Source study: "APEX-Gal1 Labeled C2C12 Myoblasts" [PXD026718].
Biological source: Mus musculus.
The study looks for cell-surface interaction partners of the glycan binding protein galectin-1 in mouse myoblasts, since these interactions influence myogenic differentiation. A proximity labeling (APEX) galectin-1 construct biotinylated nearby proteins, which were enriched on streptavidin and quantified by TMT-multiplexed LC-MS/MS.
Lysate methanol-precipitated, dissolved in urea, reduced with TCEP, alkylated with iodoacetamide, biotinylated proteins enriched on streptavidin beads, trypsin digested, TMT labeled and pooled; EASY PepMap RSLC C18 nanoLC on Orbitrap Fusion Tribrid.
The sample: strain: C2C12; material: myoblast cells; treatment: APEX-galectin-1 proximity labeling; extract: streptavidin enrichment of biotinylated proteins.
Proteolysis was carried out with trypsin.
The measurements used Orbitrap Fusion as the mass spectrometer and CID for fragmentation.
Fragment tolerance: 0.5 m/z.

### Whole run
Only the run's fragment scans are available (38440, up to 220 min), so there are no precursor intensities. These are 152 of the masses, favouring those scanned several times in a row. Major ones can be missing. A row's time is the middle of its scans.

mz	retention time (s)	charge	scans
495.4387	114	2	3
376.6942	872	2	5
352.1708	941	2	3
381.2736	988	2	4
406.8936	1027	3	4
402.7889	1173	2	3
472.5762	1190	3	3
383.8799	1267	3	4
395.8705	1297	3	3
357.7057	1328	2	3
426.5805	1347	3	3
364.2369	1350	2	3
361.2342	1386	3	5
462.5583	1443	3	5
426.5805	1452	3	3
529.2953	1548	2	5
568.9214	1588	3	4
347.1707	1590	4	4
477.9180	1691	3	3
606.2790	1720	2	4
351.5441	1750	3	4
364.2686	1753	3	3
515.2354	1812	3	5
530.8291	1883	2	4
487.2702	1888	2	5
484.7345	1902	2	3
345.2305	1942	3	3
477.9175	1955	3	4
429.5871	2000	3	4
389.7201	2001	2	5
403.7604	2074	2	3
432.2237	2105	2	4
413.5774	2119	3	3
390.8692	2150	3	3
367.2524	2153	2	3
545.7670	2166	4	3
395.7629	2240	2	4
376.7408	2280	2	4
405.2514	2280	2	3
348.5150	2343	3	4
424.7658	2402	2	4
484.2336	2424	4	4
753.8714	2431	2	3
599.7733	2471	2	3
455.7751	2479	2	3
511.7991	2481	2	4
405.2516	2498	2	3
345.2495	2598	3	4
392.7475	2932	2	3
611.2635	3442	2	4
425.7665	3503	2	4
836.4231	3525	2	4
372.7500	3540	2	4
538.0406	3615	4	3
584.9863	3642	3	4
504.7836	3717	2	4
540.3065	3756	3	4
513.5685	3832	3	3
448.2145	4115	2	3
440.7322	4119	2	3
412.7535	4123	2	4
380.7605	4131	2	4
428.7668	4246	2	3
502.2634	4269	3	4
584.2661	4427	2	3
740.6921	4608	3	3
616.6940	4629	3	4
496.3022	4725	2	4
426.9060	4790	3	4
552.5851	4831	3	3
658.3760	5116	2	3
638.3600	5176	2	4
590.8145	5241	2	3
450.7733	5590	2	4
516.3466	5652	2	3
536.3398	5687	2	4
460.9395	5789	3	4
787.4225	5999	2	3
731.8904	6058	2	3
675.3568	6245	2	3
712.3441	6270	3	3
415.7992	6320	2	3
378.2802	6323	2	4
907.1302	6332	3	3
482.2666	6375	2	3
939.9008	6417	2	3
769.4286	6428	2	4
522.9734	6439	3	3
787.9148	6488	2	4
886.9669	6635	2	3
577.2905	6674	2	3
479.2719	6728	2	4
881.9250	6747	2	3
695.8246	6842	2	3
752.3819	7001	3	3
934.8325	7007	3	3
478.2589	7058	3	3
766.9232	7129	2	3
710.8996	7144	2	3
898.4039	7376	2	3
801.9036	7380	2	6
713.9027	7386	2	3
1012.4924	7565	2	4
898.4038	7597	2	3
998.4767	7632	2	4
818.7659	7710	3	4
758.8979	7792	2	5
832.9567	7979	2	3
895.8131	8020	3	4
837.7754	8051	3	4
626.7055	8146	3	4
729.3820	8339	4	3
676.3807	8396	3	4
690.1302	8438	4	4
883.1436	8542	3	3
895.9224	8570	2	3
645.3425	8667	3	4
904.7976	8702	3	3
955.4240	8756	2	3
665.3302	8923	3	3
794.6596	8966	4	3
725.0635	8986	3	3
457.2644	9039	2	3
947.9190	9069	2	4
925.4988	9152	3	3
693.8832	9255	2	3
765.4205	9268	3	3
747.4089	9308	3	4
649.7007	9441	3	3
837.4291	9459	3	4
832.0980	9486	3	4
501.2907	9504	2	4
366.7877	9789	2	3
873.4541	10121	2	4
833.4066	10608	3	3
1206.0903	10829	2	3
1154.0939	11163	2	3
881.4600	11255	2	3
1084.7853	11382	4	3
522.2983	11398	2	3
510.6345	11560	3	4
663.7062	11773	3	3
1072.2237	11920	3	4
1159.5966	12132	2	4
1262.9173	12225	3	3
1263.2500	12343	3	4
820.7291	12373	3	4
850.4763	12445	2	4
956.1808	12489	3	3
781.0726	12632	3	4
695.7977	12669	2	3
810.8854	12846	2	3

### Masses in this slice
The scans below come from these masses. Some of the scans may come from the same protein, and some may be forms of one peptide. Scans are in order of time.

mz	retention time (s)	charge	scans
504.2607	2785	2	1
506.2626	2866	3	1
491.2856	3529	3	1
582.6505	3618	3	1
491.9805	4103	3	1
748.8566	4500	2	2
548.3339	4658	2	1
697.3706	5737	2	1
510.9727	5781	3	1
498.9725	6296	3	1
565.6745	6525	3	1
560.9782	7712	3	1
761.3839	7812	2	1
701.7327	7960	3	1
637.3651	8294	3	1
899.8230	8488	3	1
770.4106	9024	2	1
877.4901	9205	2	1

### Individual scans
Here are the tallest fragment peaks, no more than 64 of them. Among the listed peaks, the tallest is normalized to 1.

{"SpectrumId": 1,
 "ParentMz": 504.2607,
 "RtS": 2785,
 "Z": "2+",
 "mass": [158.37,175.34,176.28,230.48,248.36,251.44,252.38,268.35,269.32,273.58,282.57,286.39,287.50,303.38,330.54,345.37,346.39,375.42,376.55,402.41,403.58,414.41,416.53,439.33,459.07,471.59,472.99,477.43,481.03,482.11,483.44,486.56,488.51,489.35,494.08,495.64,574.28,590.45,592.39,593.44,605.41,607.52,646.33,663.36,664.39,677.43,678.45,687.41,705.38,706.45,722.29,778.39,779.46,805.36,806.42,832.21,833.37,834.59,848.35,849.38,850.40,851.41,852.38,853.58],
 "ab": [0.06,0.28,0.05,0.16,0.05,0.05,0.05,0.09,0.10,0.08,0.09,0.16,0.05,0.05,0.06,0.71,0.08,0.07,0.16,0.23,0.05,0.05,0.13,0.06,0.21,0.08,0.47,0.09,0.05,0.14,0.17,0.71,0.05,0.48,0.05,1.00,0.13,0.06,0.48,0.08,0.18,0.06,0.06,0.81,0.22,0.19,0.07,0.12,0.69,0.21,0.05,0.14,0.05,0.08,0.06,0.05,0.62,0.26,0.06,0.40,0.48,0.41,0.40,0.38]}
Fragment annotation:
mz,ion
175.34,y1 +R
303.38,y2 +Q
663.36,y6
345.37,b1 +[TMT6plex]-D
705.38,b5
833.37,b6 +Q
646.33,y6-NH3
687.41,b5-H2O
677.43,a5
402.41,y3 or b2
495.64,parent-H2O++
664.39,y6 13C
706.45,b5 13C
Hits:
1. [TMT6plex]-DGGM[Oxidation]VQR (high)
From: Protein CLEC16A (Clec16a, Q80U30)

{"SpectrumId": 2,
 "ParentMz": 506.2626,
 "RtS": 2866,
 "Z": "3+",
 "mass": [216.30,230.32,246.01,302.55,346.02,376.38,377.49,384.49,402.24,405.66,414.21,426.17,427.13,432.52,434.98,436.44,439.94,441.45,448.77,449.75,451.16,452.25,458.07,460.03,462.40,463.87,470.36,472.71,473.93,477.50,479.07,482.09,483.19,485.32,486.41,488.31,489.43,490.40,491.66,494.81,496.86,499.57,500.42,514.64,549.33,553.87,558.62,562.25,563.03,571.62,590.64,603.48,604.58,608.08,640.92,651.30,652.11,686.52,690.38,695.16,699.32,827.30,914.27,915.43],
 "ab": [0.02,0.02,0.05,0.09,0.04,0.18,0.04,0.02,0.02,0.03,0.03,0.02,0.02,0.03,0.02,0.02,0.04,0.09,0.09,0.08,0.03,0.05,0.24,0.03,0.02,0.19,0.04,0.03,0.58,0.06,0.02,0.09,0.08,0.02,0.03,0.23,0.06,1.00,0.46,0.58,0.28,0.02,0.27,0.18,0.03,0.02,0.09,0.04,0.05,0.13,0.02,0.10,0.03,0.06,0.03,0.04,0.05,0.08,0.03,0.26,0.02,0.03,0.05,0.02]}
Fragment annotation:
mz,ion
376.38,y1 +K[TMT6plex]
490.40,y2 +N
603.48,y3 +L
302.55,y3++
690.38,y4 +S
558.62,y7++ +HC[Carbamidomethyl]Q
608.08,y8++ +V
695.16,y10++ +SS
463.87,y10+++
216.30,b3 +GAS
402.24,b5 +SV
699.32,b7 +HC[Carbamidomethyl]
827.30,b8 +Q
414.21,b8++
514.64,b10++ +SL
571.62,b11++ +N
448.77,b9-H2O++
500.42,parent-H2O+++
377.49,y1 13C
604.58,y3 13C
Hits:
1. GASSVHC[Carbamidomethyl]QSLNK[TMT6plex] (very high)
From: Complement component receptor 1-like protein (Cr1l, Q64735)

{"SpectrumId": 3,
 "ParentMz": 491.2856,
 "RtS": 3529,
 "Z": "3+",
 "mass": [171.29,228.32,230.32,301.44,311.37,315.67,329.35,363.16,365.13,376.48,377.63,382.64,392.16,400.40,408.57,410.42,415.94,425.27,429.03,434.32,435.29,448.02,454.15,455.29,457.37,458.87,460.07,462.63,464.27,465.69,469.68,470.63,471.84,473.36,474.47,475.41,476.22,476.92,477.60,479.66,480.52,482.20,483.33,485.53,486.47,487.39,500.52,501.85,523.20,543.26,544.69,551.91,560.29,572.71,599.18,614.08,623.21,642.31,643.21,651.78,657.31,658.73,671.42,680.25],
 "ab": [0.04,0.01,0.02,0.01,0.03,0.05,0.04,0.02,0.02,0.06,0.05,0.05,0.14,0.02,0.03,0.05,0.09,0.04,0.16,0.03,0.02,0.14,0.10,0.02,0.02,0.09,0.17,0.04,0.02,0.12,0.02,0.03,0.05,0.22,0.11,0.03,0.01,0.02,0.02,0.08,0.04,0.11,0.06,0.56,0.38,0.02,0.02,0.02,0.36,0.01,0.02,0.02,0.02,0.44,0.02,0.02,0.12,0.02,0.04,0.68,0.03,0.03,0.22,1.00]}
Fragment annotation:
mz,ion
473.36,y2 +PK[TMT6plex]
465.69,y6++
523.20,y7++ +D
572.71,y8++ +V
623.21,y9++ +T
415.94,y9+++
651.78,y10++ +G
680.25,y11++ +G
657.31,b7
485.53,parent-H2O+++
Hits:
1. IGGTVDNSVRPK[TMT6plex] (very high)
From: Anoctamin-6 (Ano6, Q6P9J9)

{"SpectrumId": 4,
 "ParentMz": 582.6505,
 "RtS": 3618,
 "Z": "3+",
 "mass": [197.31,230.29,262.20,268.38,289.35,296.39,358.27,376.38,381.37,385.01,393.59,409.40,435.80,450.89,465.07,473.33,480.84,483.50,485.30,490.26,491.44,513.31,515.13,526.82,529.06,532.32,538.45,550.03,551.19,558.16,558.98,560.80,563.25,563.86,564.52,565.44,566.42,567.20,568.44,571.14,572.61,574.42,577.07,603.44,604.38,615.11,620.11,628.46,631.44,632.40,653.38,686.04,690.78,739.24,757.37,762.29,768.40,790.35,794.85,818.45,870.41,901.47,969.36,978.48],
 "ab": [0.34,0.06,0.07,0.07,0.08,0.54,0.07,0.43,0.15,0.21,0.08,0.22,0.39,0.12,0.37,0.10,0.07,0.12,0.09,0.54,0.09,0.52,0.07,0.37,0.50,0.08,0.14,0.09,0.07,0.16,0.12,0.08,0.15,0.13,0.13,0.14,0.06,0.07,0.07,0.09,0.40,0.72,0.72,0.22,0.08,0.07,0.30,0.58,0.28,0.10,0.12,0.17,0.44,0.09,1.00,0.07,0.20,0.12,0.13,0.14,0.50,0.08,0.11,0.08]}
Relative to scan 2, this peptide measures about 229.16 Da heavier. Recurring here: scan 2's y1, y3 and y4. Shifted by that mass, divided by the ion's charge: scan 2's b5 to 631.44, b8++ to 529.06.
Fragment annotation:
mz,ion
376.38,y1 +K[TMT6plex]
603.44,y3 +LN
690.78,y4 +S
818.45,y5 +Q
978.48,y6 +C[Carbamidomethyl]
532.32,b4
631.44,b5 +V
768.40,b6 +H
385.01,b6++
465.07,b7++ +C[Carbamidomethyl]
529.06,b8++ +Q
572.61,b9++ +S
473.33,y2-NH3
480.84,y6-H2O++
490.26,y2 or y6++
686.04,b11++ or y10-H2O++
577.07,parent-H2O+++
604.38,y3 13C
632.40,b5 13C
Hits:
1. [TMT6plex]-GASSVHC[Carbamidomethyl]QSLNK[TMT6plex] (very high)
From: Complement component receptor 1-like protein (Cr1l, Q64735)

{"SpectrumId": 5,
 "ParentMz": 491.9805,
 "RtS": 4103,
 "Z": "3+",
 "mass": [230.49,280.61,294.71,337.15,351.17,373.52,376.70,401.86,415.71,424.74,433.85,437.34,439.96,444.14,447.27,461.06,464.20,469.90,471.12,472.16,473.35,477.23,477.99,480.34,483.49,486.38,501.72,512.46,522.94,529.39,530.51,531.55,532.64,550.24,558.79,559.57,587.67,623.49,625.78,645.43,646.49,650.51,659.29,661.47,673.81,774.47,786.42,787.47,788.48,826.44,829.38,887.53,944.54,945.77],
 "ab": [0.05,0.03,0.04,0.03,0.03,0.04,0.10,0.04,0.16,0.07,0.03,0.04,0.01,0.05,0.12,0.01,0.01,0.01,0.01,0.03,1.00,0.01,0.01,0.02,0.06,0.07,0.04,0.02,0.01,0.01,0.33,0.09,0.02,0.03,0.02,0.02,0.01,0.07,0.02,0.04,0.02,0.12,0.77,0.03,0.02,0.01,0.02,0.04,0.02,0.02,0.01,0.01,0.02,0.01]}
Fragment annotation:
mz,ion
376.70,y1 +K[TMT6plex]
473.35,y2 +P
530.51,y3 +G
645.43,y4 +D
415.71,b3++ +[TMT6plex]-K[TMT6plex]LE
944.54,b4 +D
531.55,y3 13C
646.49,y4 13C
Hits:
1. [TMT6plex]-K[TMT6plex]LEDGPK[TMT6plex] (moderate)
2. [TMT6plex]-SRIDQLK[TMT6plex]R (very low)
From: Elongation factor 1-alpha 1 (Eef1a1, P10126), if the peptide is right

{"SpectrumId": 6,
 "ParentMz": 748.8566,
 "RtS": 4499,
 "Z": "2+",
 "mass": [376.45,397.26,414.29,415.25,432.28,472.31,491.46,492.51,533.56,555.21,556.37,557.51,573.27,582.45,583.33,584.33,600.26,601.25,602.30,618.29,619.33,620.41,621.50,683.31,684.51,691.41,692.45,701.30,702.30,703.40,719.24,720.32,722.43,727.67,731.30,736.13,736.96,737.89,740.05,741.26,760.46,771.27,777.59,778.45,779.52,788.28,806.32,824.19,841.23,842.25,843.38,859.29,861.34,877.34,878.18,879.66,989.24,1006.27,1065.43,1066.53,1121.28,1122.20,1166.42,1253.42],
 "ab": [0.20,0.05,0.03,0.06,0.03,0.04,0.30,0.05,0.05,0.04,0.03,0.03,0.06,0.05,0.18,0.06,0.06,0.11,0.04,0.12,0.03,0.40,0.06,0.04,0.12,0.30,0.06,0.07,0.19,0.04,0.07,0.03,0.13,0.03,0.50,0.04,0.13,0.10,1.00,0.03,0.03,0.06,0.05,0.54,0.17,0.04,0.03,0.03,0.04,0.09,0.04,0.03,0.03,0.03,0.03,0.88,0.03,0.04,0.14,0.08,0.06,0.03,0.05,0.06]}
Fragment annotation:
mz,ion
376.45,y1 +K[TMT6plex]
491.46,y2 +D
620.41,y3 +E
691.41,y4 +A
778.45,y5 +S
879.66,y6 +T
1065.43,y7 +W
432.28,b4
618.29,b5 +W
719.24,b6 +T
806.32,b7 +S
877.34,b8 +A
760.46,y5-H2O
414.29,b4-H2O
415.25,b4-NH3
600.26,b5-H2O
601.25,b5-NH3
701.30,b6-H2O
702.30,b6-NH3
788.28,b7-H2O
859.29,b8-H2O
740.05,parent-H2O++
492.51,y2 13C
619.33,b5 13C
621.50,y3 13C
692.45,y4 13C
703.40,b6-NH3 13C
720.32,b6 13C
779.52,y5 13C
1066.53,y7 13C
Hits:
1. QDSTWTSAEDK[TMT6plex] (very high)
From: Complement component receptor 1-like protein (Cr1l, Q64735)

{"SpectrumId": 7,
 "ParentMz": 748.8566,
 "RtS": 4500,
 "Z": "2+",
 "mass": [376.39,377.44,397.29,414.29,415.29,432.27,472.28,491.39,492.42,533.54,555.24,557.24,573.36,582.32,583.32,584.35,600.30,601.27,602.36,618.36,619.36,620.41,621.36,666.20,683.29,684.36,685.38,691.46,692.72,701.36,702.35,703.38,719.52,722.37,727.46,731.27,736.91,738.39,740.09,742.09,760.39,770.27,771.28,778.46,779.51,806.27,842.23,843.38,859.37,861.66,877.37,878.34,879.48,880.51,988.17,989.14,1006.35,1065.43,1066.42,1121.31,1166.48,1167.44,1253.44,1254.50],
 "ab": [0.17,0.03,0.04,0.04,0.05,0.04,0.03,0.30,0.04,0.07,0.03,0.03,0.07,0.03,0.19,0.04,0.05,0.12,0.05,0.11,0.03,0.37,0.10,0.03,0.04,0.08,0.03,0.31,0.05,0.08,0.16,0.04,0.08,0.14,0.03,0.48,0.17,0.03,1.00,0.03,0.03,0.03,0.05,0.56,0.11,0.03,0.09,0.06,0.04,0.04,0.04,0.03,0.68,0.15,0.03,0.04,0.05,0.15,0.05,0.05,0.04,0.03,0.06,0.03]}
Same precursor as scan 6 and at about the same time. The peaks in common include that scan's b8, y1, y2, y3, y4, y5, y6 and y7.
Fragment annotation:
mz,ion
376.39,y1 +K[TMT6plex]
491.39,y2 +D
620.41,y3 +E
691.46,y4 +A
778.46,y5 +S
879.48,y6 +T
1065.43,y7 +W
432.27,b4
618.36,b5 +W
719.52,b6 +T
877.37,b8 +SA
760.39,y5-H2O
414.29,b4-H2O
415.29,b4-NH3
600.30,b5-H2O
601.27,b5-NH3
701.36,b6-H2O
702.35,b6-NH3
859.37,b8-H2O
740.09,parent-H2O++
377.44,y1 13C
492.42,y2 13C
619.36,b5 13C
621.36,y3 13C
703.38,b6-NH3 13C
779.51,y5 13C
880.51,y6 13C
1066.42,y7 13C
Hits:
1. QDSTWTSAEDK[TMT6plex] (very high)
From: Complement component receptor 1-like protein (Cr1l, Q64735)

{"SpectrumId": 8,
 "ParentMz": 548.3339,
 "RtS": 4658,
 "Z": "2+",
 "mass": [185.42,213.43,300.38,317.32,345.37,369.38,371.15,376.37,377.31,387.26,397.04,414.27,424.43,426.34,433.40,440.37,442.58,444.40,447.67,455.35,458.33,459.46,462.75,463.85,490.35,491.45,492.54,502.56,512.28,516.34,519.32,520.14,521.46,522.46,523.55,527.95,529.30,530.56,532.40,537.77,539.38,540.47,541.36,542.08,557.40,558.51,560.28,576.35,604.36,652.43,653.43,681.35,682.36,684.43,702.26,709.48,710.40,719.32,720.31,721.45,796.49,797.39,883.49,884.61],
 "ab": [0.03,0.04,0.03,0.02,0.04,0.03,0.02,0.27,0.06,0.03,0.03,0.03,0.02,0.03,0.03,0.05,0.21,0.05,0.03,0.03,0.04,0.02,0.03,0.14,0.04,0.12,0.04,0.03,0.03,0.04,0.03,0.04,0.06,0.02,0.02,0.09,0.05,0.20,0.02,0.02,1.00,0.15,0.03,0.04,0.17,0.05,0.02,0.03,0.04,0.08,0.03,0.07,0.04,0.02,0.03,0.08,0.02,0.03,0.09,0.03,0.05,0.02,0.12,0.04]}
Fragment annotation:
mz,ion
376.37,y1 +K[TMT6plex]
652.43,y3 +IY
709.48,y4 +G
796.49,y5 +S
883.49,y6 +S
442.58,y6++
387.26,b4
444.40,b5 +G
557.40,b6 +I
720.31,b7 +Y
426.34,b5-H2O
377.31,y1 13C
558.51,b6 13C
653.43,y3 13C
710.40,y4 13C
721.45,b7 13C
797.39,y5 13C
884.61,y6 13C
Hits:
1. LVSSGIYK[TMT6plex] (very high)
From: Anoctamin-6 (Ano6, Q6P9J9)

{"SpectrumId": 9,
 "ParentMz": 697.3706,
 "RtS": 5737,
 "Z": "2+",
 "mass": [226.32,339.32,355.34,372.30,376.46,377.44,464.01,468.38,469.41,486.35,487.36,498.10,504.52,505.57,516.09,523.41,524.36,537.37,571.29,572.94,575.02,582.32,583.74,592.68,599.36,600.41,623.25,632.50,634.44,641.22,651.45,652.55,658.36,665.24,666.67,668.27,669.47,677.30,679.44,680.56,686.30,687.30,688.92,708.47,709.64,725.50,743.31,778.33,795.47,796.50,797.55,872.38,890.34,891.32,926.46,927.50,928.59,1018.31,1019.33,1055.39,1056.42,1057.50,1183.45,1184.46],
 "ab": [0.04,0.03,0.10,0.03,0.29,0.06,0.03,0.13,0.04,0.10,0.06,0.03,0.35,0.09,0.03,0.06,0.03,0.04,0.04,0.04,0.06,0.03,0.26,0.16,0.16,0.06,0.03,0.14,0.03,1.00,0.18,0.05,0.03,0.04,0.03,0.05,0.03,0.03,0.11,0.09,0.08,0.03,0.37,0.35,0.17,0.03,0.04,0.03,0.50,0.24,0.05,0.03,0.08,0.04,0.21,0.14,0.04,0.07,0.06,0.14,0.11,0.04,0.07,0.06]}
Fragment annotation:
mz,ion
376.46,y1 +K[TMT6plex]
504.52,y2 +Q
651.45,y3 +F
708.47,y4 +G
795.47,y5 +S
926.46,y6 +M
464.01,y6++
1055.39,y7 +E
592.68,y8++ +Q
641.22,y9++ +P
339.32,b3 +LPQ
468.38,b4 +E
599.36,b5 +M
686.30,b6 +S
743.31,b7 +G
890.34,b8 +F
1018.31,b9 +Q
486.35,y2-H2O
634.44,y3-NH3
582.32,b5-NH3
668.27,b6-H2O
725.50,b7-H2O
872.38,b8-H2O
571.29,a5
658.36,a6
377.44,y1 13C
469.41,b4 13C
505.57,y2 13C
600.41,b5 13C
652.55,y3 13C
687.30,b6 13C
709.64,y4 13C
796.50,y5 13C
891.32,b8 13C
927.50,y6 13C
1056.42,y7 13C
Hits:
1. LPQEMSGFQK[TMT6plex] (very high)
From: Complement component receptor 1-like protein (Cr1l, Q64735)

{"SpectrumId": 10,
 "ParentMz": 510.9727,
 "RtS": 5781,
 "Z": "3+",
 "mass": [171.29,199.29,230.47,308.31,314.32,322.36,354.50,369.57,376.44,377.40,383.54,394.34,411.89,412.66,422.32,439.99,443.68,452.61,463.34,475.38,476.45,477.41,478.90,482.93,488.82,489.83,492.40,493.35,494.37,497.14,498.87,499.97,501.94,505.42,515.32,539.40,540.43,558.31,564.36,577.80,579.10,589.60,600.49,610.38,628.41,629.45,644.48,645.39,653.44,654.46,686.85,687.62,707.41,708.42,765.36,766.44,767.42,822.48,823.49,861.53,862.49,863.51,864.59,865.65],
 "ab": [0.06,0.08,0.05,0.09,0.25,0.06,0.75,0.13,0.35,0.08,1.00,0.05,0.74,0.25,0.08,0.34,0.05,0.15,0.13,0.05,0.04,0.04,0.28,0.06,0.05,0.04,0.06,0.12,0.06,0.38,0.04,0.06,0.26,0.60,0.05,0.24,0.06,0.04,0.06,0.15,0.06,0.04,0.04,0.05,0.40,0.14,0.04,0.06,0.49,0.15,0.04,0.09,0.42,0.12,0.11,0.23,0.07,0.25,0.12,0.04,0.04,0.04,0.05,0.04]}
Fragment annotation:
mz,ion
376.44,y1 +K[TMT6plex]
539.40,y2 +Y
653.44,y3 +N
766.44,y4 +L
452.61,y5++ +H
515.32,b3 +[TMT6plex]-EVG
628.41,b4 +I
765.36,b5 +H
439.99,b6++ +L
497.14,b7++ +N
610.38,b4-H2O
383.54,b5++ or y4++
505.42,parent-H2O+++
377.40,y1 13C
540.43,y2 13C
629.45,b4 13C
654.46,y3 13C
767.42,y4 13C
Hits:
1. [TMT6plex]-EVGIHLNYK[TMT6plex] (very high)
From: Complement component receptor 1-like protein (Cr1l, Q64735)

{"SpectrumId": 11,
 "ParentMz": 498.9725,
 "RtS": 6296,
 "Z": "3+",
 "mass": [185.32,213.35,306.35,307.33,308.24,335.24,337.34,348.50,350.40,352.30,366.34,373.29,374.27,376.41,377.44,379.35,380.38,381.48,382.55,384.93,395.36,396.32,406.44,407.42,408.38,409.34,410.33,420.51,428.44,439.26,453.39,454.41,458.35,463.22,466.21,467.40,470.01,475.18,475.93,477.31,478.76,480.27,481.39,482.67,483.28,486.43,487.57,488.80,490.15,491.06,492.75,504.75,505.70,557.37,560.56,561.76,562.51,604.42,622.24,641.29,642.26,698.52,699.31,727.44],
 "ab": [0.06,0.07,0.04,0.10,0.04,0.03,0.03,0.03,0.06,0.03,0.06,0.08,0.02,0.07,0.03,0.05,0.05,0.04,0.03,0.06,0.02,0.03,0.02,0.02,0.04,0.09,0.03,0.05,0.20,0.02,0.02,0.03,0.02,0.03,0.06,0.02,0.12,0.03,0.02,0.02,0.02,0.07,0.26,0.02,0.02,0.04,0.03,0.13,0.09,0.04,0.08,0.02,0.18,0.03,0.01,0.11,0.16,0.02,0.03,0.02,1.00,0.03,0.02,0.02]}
Fragment annotation:
mz,ion
376.41,y1 +K[TMT6plex]
420.51,y6++
470.01,y7++ +V
505.70,y8++ +A
561.76,y9++ +L
642.26,y10++ +C[Carbamidomethyl]
428.44,y10+++
213.35,b2 +VL
373.29,b3 +C[Carbamidomethyl]
486.43,b4 +L
557.37,b5 +A
185.32,a2
374.27,b3 13C
Hits:
1. VLC[Carbamidomethyl]LAVAVGHVK[TMT6plex] (very high)
From: Large ribosomal subunit protein uL1 (Rpl10a, P53026)

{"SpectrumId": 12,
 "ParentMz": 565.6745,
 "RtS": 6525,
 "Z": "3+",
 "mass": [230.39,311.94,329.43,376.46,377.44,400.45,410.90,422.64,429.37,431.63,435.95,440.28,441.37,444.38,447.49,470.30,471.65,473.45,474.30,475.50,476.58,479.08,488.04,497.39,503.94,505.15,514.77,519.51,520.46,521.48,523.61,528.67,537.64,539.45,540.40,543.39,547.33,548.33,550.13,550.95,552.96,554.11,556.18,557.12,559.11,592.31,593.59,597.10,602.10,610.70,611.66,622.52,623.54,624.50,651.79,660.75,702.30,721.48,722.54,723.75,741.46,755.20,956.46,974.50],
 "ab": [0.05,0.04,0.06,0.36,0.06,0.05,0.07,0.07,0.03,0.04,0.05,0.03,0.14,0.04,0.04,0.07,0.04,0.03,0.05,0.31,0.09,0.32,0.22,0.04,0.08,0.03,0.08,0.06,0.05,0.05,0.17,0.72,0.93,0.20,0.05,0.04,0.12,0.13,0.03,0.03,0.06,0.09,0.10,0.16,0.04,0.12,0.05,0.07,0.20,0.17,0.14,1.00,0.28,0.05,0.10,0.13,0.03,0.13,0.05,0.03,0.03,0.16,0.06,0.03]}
Fragment annotation:
mz,ion
376.46,y1 +K[TMT6plex]
475.50,y2 +V
622.52,y3 +F
721.48,y4 +V
755.20,y9++
503.94,y9+++
974.50,b7
488.04,b7++
537.64,b8++ +V
660.75,b10++ +FV
479.08,b7-H2O++
528.67,b8-H2O++
602.10,b9-H2O++
377.44,y1 13C
476.58,y2 13C
623.54,y3 13C
722.54,y4 13C
Hits:
1. SVSDDK[TMT6plex]LVFVK[TMT6plex] (very high)
From: Anoctamin-6 (Ano6, Q6P9J9)

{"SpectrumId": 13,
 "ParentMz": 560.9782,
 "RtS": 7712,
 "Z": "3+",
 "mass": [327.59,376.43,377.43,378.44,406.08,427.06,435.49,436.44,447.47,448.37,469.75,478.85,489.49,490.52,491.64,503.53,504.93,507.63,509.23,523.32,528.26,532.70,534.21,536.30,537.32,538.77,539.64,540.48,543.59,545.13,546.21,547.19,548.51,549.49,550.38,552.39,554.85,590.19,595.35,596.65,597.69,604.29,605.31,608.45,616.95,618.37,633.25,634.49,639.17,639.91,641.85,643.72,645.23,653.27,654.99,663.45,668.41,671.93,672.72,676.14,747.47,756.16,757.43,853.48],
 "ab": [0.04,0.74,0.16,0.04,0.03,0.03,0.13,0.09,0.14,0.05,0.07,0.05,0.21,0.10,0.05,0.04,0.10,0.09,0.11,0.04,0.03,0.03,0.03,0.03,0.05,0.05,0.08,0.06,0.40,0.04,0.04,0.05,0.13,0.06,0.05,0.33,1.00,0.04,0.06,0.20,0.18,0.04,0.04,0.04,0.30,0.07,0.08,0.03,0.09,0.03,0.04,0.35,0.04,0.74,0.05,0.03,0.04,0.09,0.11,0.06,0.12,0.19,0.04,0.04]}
Fragment annotation: -
Hits: none found

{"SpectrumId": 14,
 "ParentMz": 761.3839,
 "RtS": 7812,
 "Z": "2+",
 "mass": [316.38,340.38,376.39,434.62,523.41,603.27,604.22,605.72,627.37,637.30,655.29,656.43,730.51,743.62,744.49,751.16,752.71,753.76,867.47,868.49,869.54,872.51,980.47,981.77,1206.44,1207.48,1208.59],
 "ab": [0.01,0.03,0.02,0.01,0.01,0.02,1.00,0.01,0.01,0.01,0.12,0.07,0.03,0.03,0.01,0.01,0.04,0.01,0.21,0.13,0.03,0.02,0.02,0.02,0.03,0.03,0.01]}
Fragment annotation:
mz,ion
376.39,y1 +K[TMT6plex]
523.41,y2 +F
867.47,y5 +PSC[Carbamidomethyl]
1206.44,y8 +PEL
604.22,y8++
655.29,b5
637.30,b5-H2O
656.43,b5 13C
868.49,y5 13C
1207.48,y8 13C
Hits:
1. WEPELPSC[Carbamidomethyl]FK[TMT6plex] (very high)
From: Complement component receptor 1-like protein (Cr1l, Q64735)

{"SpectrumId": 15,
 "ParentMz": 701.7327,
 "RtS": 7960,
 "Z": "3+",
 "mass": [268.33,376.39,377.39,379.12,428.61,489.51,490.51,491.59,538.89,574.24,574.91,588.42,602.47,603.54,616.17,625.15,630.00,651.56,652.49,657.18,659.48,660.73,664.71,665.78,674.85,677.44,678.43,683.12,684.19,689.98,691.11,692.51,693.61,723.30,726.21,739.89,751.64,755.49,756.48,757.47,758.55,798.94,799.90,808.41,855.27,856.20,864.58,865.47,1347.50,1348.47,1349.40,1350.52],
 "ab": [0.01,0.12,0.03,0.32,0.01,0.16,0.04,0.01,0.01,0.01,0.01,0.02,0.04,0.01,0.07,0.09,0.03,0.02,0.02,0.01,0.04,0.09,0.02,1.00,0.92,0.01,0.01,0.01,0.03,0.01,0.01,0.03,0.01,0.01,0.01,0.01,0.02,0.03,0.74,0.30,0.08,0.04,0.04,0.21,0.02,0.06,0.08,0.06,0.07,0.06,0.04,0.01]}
Fragment annotation:
mz,ion
376.39,y1 +K[TMT6plex]
489.51,y2 +L
602.47,y3 +L
659.48,y4 +G
756.48,y5 +P
379.12,y5++
625.15,b12++
1347.50,b13 +V
808.41,b16++ +PGL
864.58,b17++ +L
652.49,y10-H2O++
798.94,b16-H2O++
665.78,b13-H2O++ or b13-NH3++
377.39,y1 13C
490.51,y2 13C
603.54,y3 13C
757.47,y5 13C
1348.47,b13 13C
Hits:
1. ARPGEITGYMATVPGLLK[TMT6plex] (very high)
From: Myeloid-associated differentiation marker (Myadm, O35682)

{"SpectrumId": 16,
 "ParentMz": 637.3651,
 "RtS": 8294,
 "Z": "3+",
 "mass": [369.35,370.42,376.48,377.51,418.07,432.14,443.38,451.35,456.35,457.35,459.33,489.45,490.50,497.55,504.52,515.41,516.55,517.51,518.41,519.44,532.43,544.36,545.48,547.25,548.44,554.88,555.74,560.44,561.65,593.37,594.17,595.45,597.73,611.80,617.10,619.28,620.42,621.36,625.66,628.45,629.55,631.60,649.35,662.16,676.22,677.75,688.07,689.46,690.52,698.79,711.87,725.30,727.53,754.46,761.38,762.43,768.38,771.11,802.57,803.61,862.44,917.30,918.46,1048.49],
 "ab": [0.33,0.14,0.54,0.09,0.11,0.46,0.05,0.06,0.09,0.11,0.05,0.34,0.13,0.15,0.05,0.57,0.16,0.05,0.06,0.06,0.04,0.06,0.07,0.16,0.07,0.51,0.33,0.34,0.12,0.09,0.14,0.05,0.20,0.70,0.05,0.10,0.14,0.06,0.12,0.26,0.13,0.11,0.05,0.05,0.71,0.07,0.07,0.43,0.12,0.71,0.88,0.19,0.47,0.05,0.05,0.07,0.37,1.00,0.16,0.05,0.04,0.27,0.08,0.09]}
Fragment annotation:
mz,ion
376.48,y1 +K[TMT6plex]
489.45,y2 +L
560.44,y3 +A
689.46,y4 +E
802.57,y5 +I
459.33,y6++ +D
1048.49,y7 +M
593.37,y8++ +H
698.79,y10++ +IP
515.41,b3 +[TMT6plex]-AVD
628.45,b4 +I
862.44,b6 +PH
432.14,b6++
497.55,b7++ +M
554.88,b8++ +D
611.80,b9++ +I
676.22,b10++ +E
711.87,b11++ +A
768.38,b12++ +L
631.60,parent-H2O+++
377.51,y1 13C
490.50,y2 13C
516.55,b3 13C
629.55,b4 13C
690.52,y4 13C
803.61,y5 13C
Hits:
1. [TMT6plex]-AVDIPHMDIEALK[TMT6plex] (very high)
From: Large ribosomal subunit protein uL1 (Rpl10a, P53026)

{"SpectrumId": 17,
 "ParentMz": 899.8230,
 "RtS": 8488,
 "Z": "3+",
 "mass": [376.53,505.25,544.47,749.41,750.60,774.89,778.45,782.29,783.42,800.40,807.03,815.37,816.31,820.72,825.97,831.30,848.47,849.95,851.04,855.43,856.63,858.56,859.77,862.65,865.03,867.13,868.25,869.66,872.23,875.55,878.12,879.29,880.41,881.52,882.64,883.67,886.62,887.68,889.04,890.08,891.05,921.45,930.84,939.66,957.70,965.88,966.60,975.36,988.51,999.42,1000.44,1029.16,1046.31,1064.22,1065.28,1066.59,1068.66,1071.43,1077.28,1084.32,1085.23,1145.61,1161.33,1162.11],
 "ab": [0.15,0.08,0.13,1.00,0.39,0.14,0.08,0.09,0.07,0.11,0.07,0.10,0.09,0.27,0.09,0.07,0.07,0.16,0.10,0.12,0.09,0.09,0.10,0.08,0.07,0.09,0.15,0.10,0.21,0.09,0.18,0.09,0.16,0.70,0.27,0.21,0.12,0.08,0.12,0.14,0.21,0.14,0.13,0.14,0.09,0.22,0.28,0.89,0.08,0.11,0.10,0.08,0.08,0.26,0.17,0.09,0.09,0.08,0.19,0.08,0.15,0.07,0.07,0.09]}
Fragment annotation:
mz,ion
376.53,y1 +K[TMT6plex]
505.25,y2 +E
749.41,y4 +PF
820.72,y5 +A
921.45,y6 +T
1068.66,y7 +F
849.95,y12++
1085.23,y14++ +IK[TMT6plex]
867.13,y18+++
889.04,b13++
939.66,b14++ +T
975.36,b15++ +A
750.60,y4 13C
Hits:
1. VNESVIK[TMT6plex]PEQEFFTAPFEK[TMT6plex] (high)
From: Anoctamin-6 (Ano6, Q6P9J9)

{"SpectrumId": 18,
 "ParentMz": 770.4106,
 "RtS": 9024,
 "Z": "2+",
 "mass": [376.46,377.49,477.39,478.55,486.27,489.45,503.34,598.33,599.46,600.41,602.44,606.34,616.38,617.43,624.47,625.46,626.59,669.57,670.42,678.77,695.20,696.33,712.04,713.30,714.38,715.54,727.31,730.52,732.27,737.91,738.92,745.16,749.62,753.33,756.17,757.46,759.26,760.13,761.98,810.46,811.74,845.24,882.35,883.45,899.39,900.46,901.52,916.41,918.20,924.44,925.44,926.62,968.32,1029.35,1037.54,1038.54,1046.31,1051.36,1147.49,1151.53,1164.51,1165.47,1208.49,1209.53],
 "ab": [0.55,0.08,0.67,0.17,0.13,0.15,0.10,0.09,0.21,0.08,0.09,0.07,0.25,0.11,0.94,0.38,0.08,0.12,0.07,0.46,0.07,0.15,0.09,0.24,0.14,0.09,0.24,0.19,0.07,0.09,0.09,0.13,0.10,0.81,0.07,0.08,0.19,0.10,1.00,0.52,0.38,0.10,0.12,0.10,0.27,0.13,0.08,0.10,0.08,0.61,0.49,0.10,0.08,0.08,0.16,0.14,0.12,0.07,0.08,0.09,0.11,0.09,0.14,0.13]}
Fragment annotation:
mz,ion
376.46,y1 +K[TMT6plex]
477.39,y2 +T
624.47,y3 +F
810.46,y4 +W
924.44,y5 +N
1037.54,y6 +L
1151.53,y7 +N
678.77,y9++ +FG
503.34,b5
616.38,b6 +L
730.52,b7 +N
916.41,b8 +W
1164.51,b10 +FT
606.34,y3-H2O
486.27,b5-NH3
598.33,b6-H2O
713.30,b7-NH3
899.39,b8-NH3
1147.49,b10-NH3
377.49,y1 13C
478.55,y2 13C
617.43,b6 13C
625.46,y3 13C
714.38,b7-NH3 13C
900.46,b8-NH3 13C
1038.54,y6 13C
1165.47,b10 13C
Hits:
1. SPFGNLNWFTK[TMT6plex] (very high)
From: Anoctamin-6 (Ano6, Q6P9J9)

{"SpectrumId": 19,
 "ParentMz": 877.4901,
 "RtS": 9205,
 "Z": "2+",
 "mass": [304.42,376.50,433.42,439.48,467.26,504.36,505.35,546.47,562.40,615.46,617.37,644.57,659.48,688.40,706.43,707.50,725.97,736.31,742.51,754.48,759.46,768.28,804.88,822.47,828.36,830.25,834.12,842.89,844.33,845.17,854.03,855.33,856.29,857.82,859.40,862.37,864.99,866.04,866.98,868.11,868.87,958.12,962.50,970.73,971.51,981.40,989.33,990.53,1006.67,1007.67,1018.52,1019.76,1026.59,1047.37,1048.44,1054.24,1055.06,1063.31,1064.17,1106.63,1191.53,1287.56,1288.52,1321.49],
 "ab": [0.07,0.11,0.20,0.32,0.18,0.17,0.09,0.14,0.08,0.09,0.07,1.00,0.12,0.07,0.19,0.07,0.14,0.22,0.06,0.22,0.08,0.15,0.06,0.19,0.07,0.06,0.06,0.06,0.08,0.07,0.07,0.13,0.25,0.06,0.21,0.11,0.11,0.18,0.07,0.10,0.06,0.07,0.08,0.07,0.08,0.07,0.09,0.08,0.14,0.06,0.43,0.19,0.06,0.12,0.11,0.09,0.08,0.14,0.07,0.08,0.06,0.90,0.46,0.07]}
Fragment annotation:
mz,ion
376.50,y1 +K[TMT6plex]
433.42,y2 +G
546.47,y3 +L
659.48,y4 +L
822.47,y5 +Y
1018.52,y7 +PV
1287.56,y10 +PGD
644.57,y10++
725.97,y11++ +Y
754.48,y12++ +G
467.26,b4
736.31,b7 +PGD
1321.49,b12
1288.52,y10 13C
Hits:
1. FVGYPGDPVYLLGK[TMT6plex] (very high)
From: Anoctamin-6 (Ano6, Q6P9J9)

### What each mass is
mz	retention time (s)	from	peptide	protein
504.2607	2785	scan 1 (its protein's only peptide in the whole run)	[TMT6plex]-DGGM[Oxidation]VQR	Clec16a (rests on one peptide)
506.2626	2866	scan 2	GASSVHC[Carbamidomethyl]QSLNK[TMT6plex]	Cr1l
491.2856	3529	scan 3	IGGTVDNSVRPK[TMT6plex]	Ano6
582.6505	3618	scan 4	[TMT6plex]-GASSVHC[Carbamidomethyl]QSLNK[TMT6plex]	Cr1l
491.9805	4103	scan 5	[TMT6plex]-K[TMT6plex]LEDGPK[TMT6plex] (uncertain)	Eef1a1, if the peptide is right
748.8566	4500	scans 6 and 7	QDSTWTSAEDK[TMT6plex]	Cr1l
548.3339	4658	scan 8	LVSSGIYK[TMT6plex]	Ano6
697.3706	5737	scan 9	LPQEMSGFQK[TMT6plex]	Cr1l
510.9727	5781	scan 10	[TMT6plex]-EVGIHLNYK[TMT6plex]	Cr1l
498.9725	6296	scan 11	VLC[Carbamidomethyl]LAVAVGHVK[TMT6plex]	Rpl10a
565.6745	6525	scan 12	SVSDDK[TMT6plex]LVFVK[TMT6plex]	Ano6
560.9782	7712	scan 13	unknown	-
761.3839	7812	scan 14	WEPELPSC[Carbamidomethyl]FK[TMT6plex]	Cr1l
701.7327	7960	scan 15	ARPGEITGYMATVPGLLK[TMT6plex]	Myadm
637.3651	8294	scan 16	[TMT6plex]-AVDIPHMDIEALK[TMT6plex]	Rpl10a
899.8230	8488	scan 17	VNESVIK[TMT6plex]PEQEFFTAPFEK[TMT6plex]	Ano6
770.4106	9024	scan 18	SPFGNLNWFTK[TMT6plex]	Ano6
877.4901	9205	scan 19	FVGYPGDPVYLLGK[TMT6plex]	Ano6

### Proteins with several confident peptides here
- Scans 2, 4, 6, 7, 9, 10 and 14: 5 peptides of Complement component receptor 1-like protein (Cr1l, Q64735). These scans cover residues 130-140, 317-338, 344-353 and 443-451 of its 483 residues.
- Scans 3, 8, 12, 17, 18 and 19: 6 peptides of Anoctamin-6 (Ano6, Q6P9J9). These scans cover residues 117-127, 157-167, 171-189, 236-243, 577-590 and 898-909 of its 911 residues.
- Scans 11 and 16: 2 peptides of Large ribosomal subunit protein uL1 (Rpl10a, P53026). These scans cover residues 79-91 and 162-173 of its 217 residues.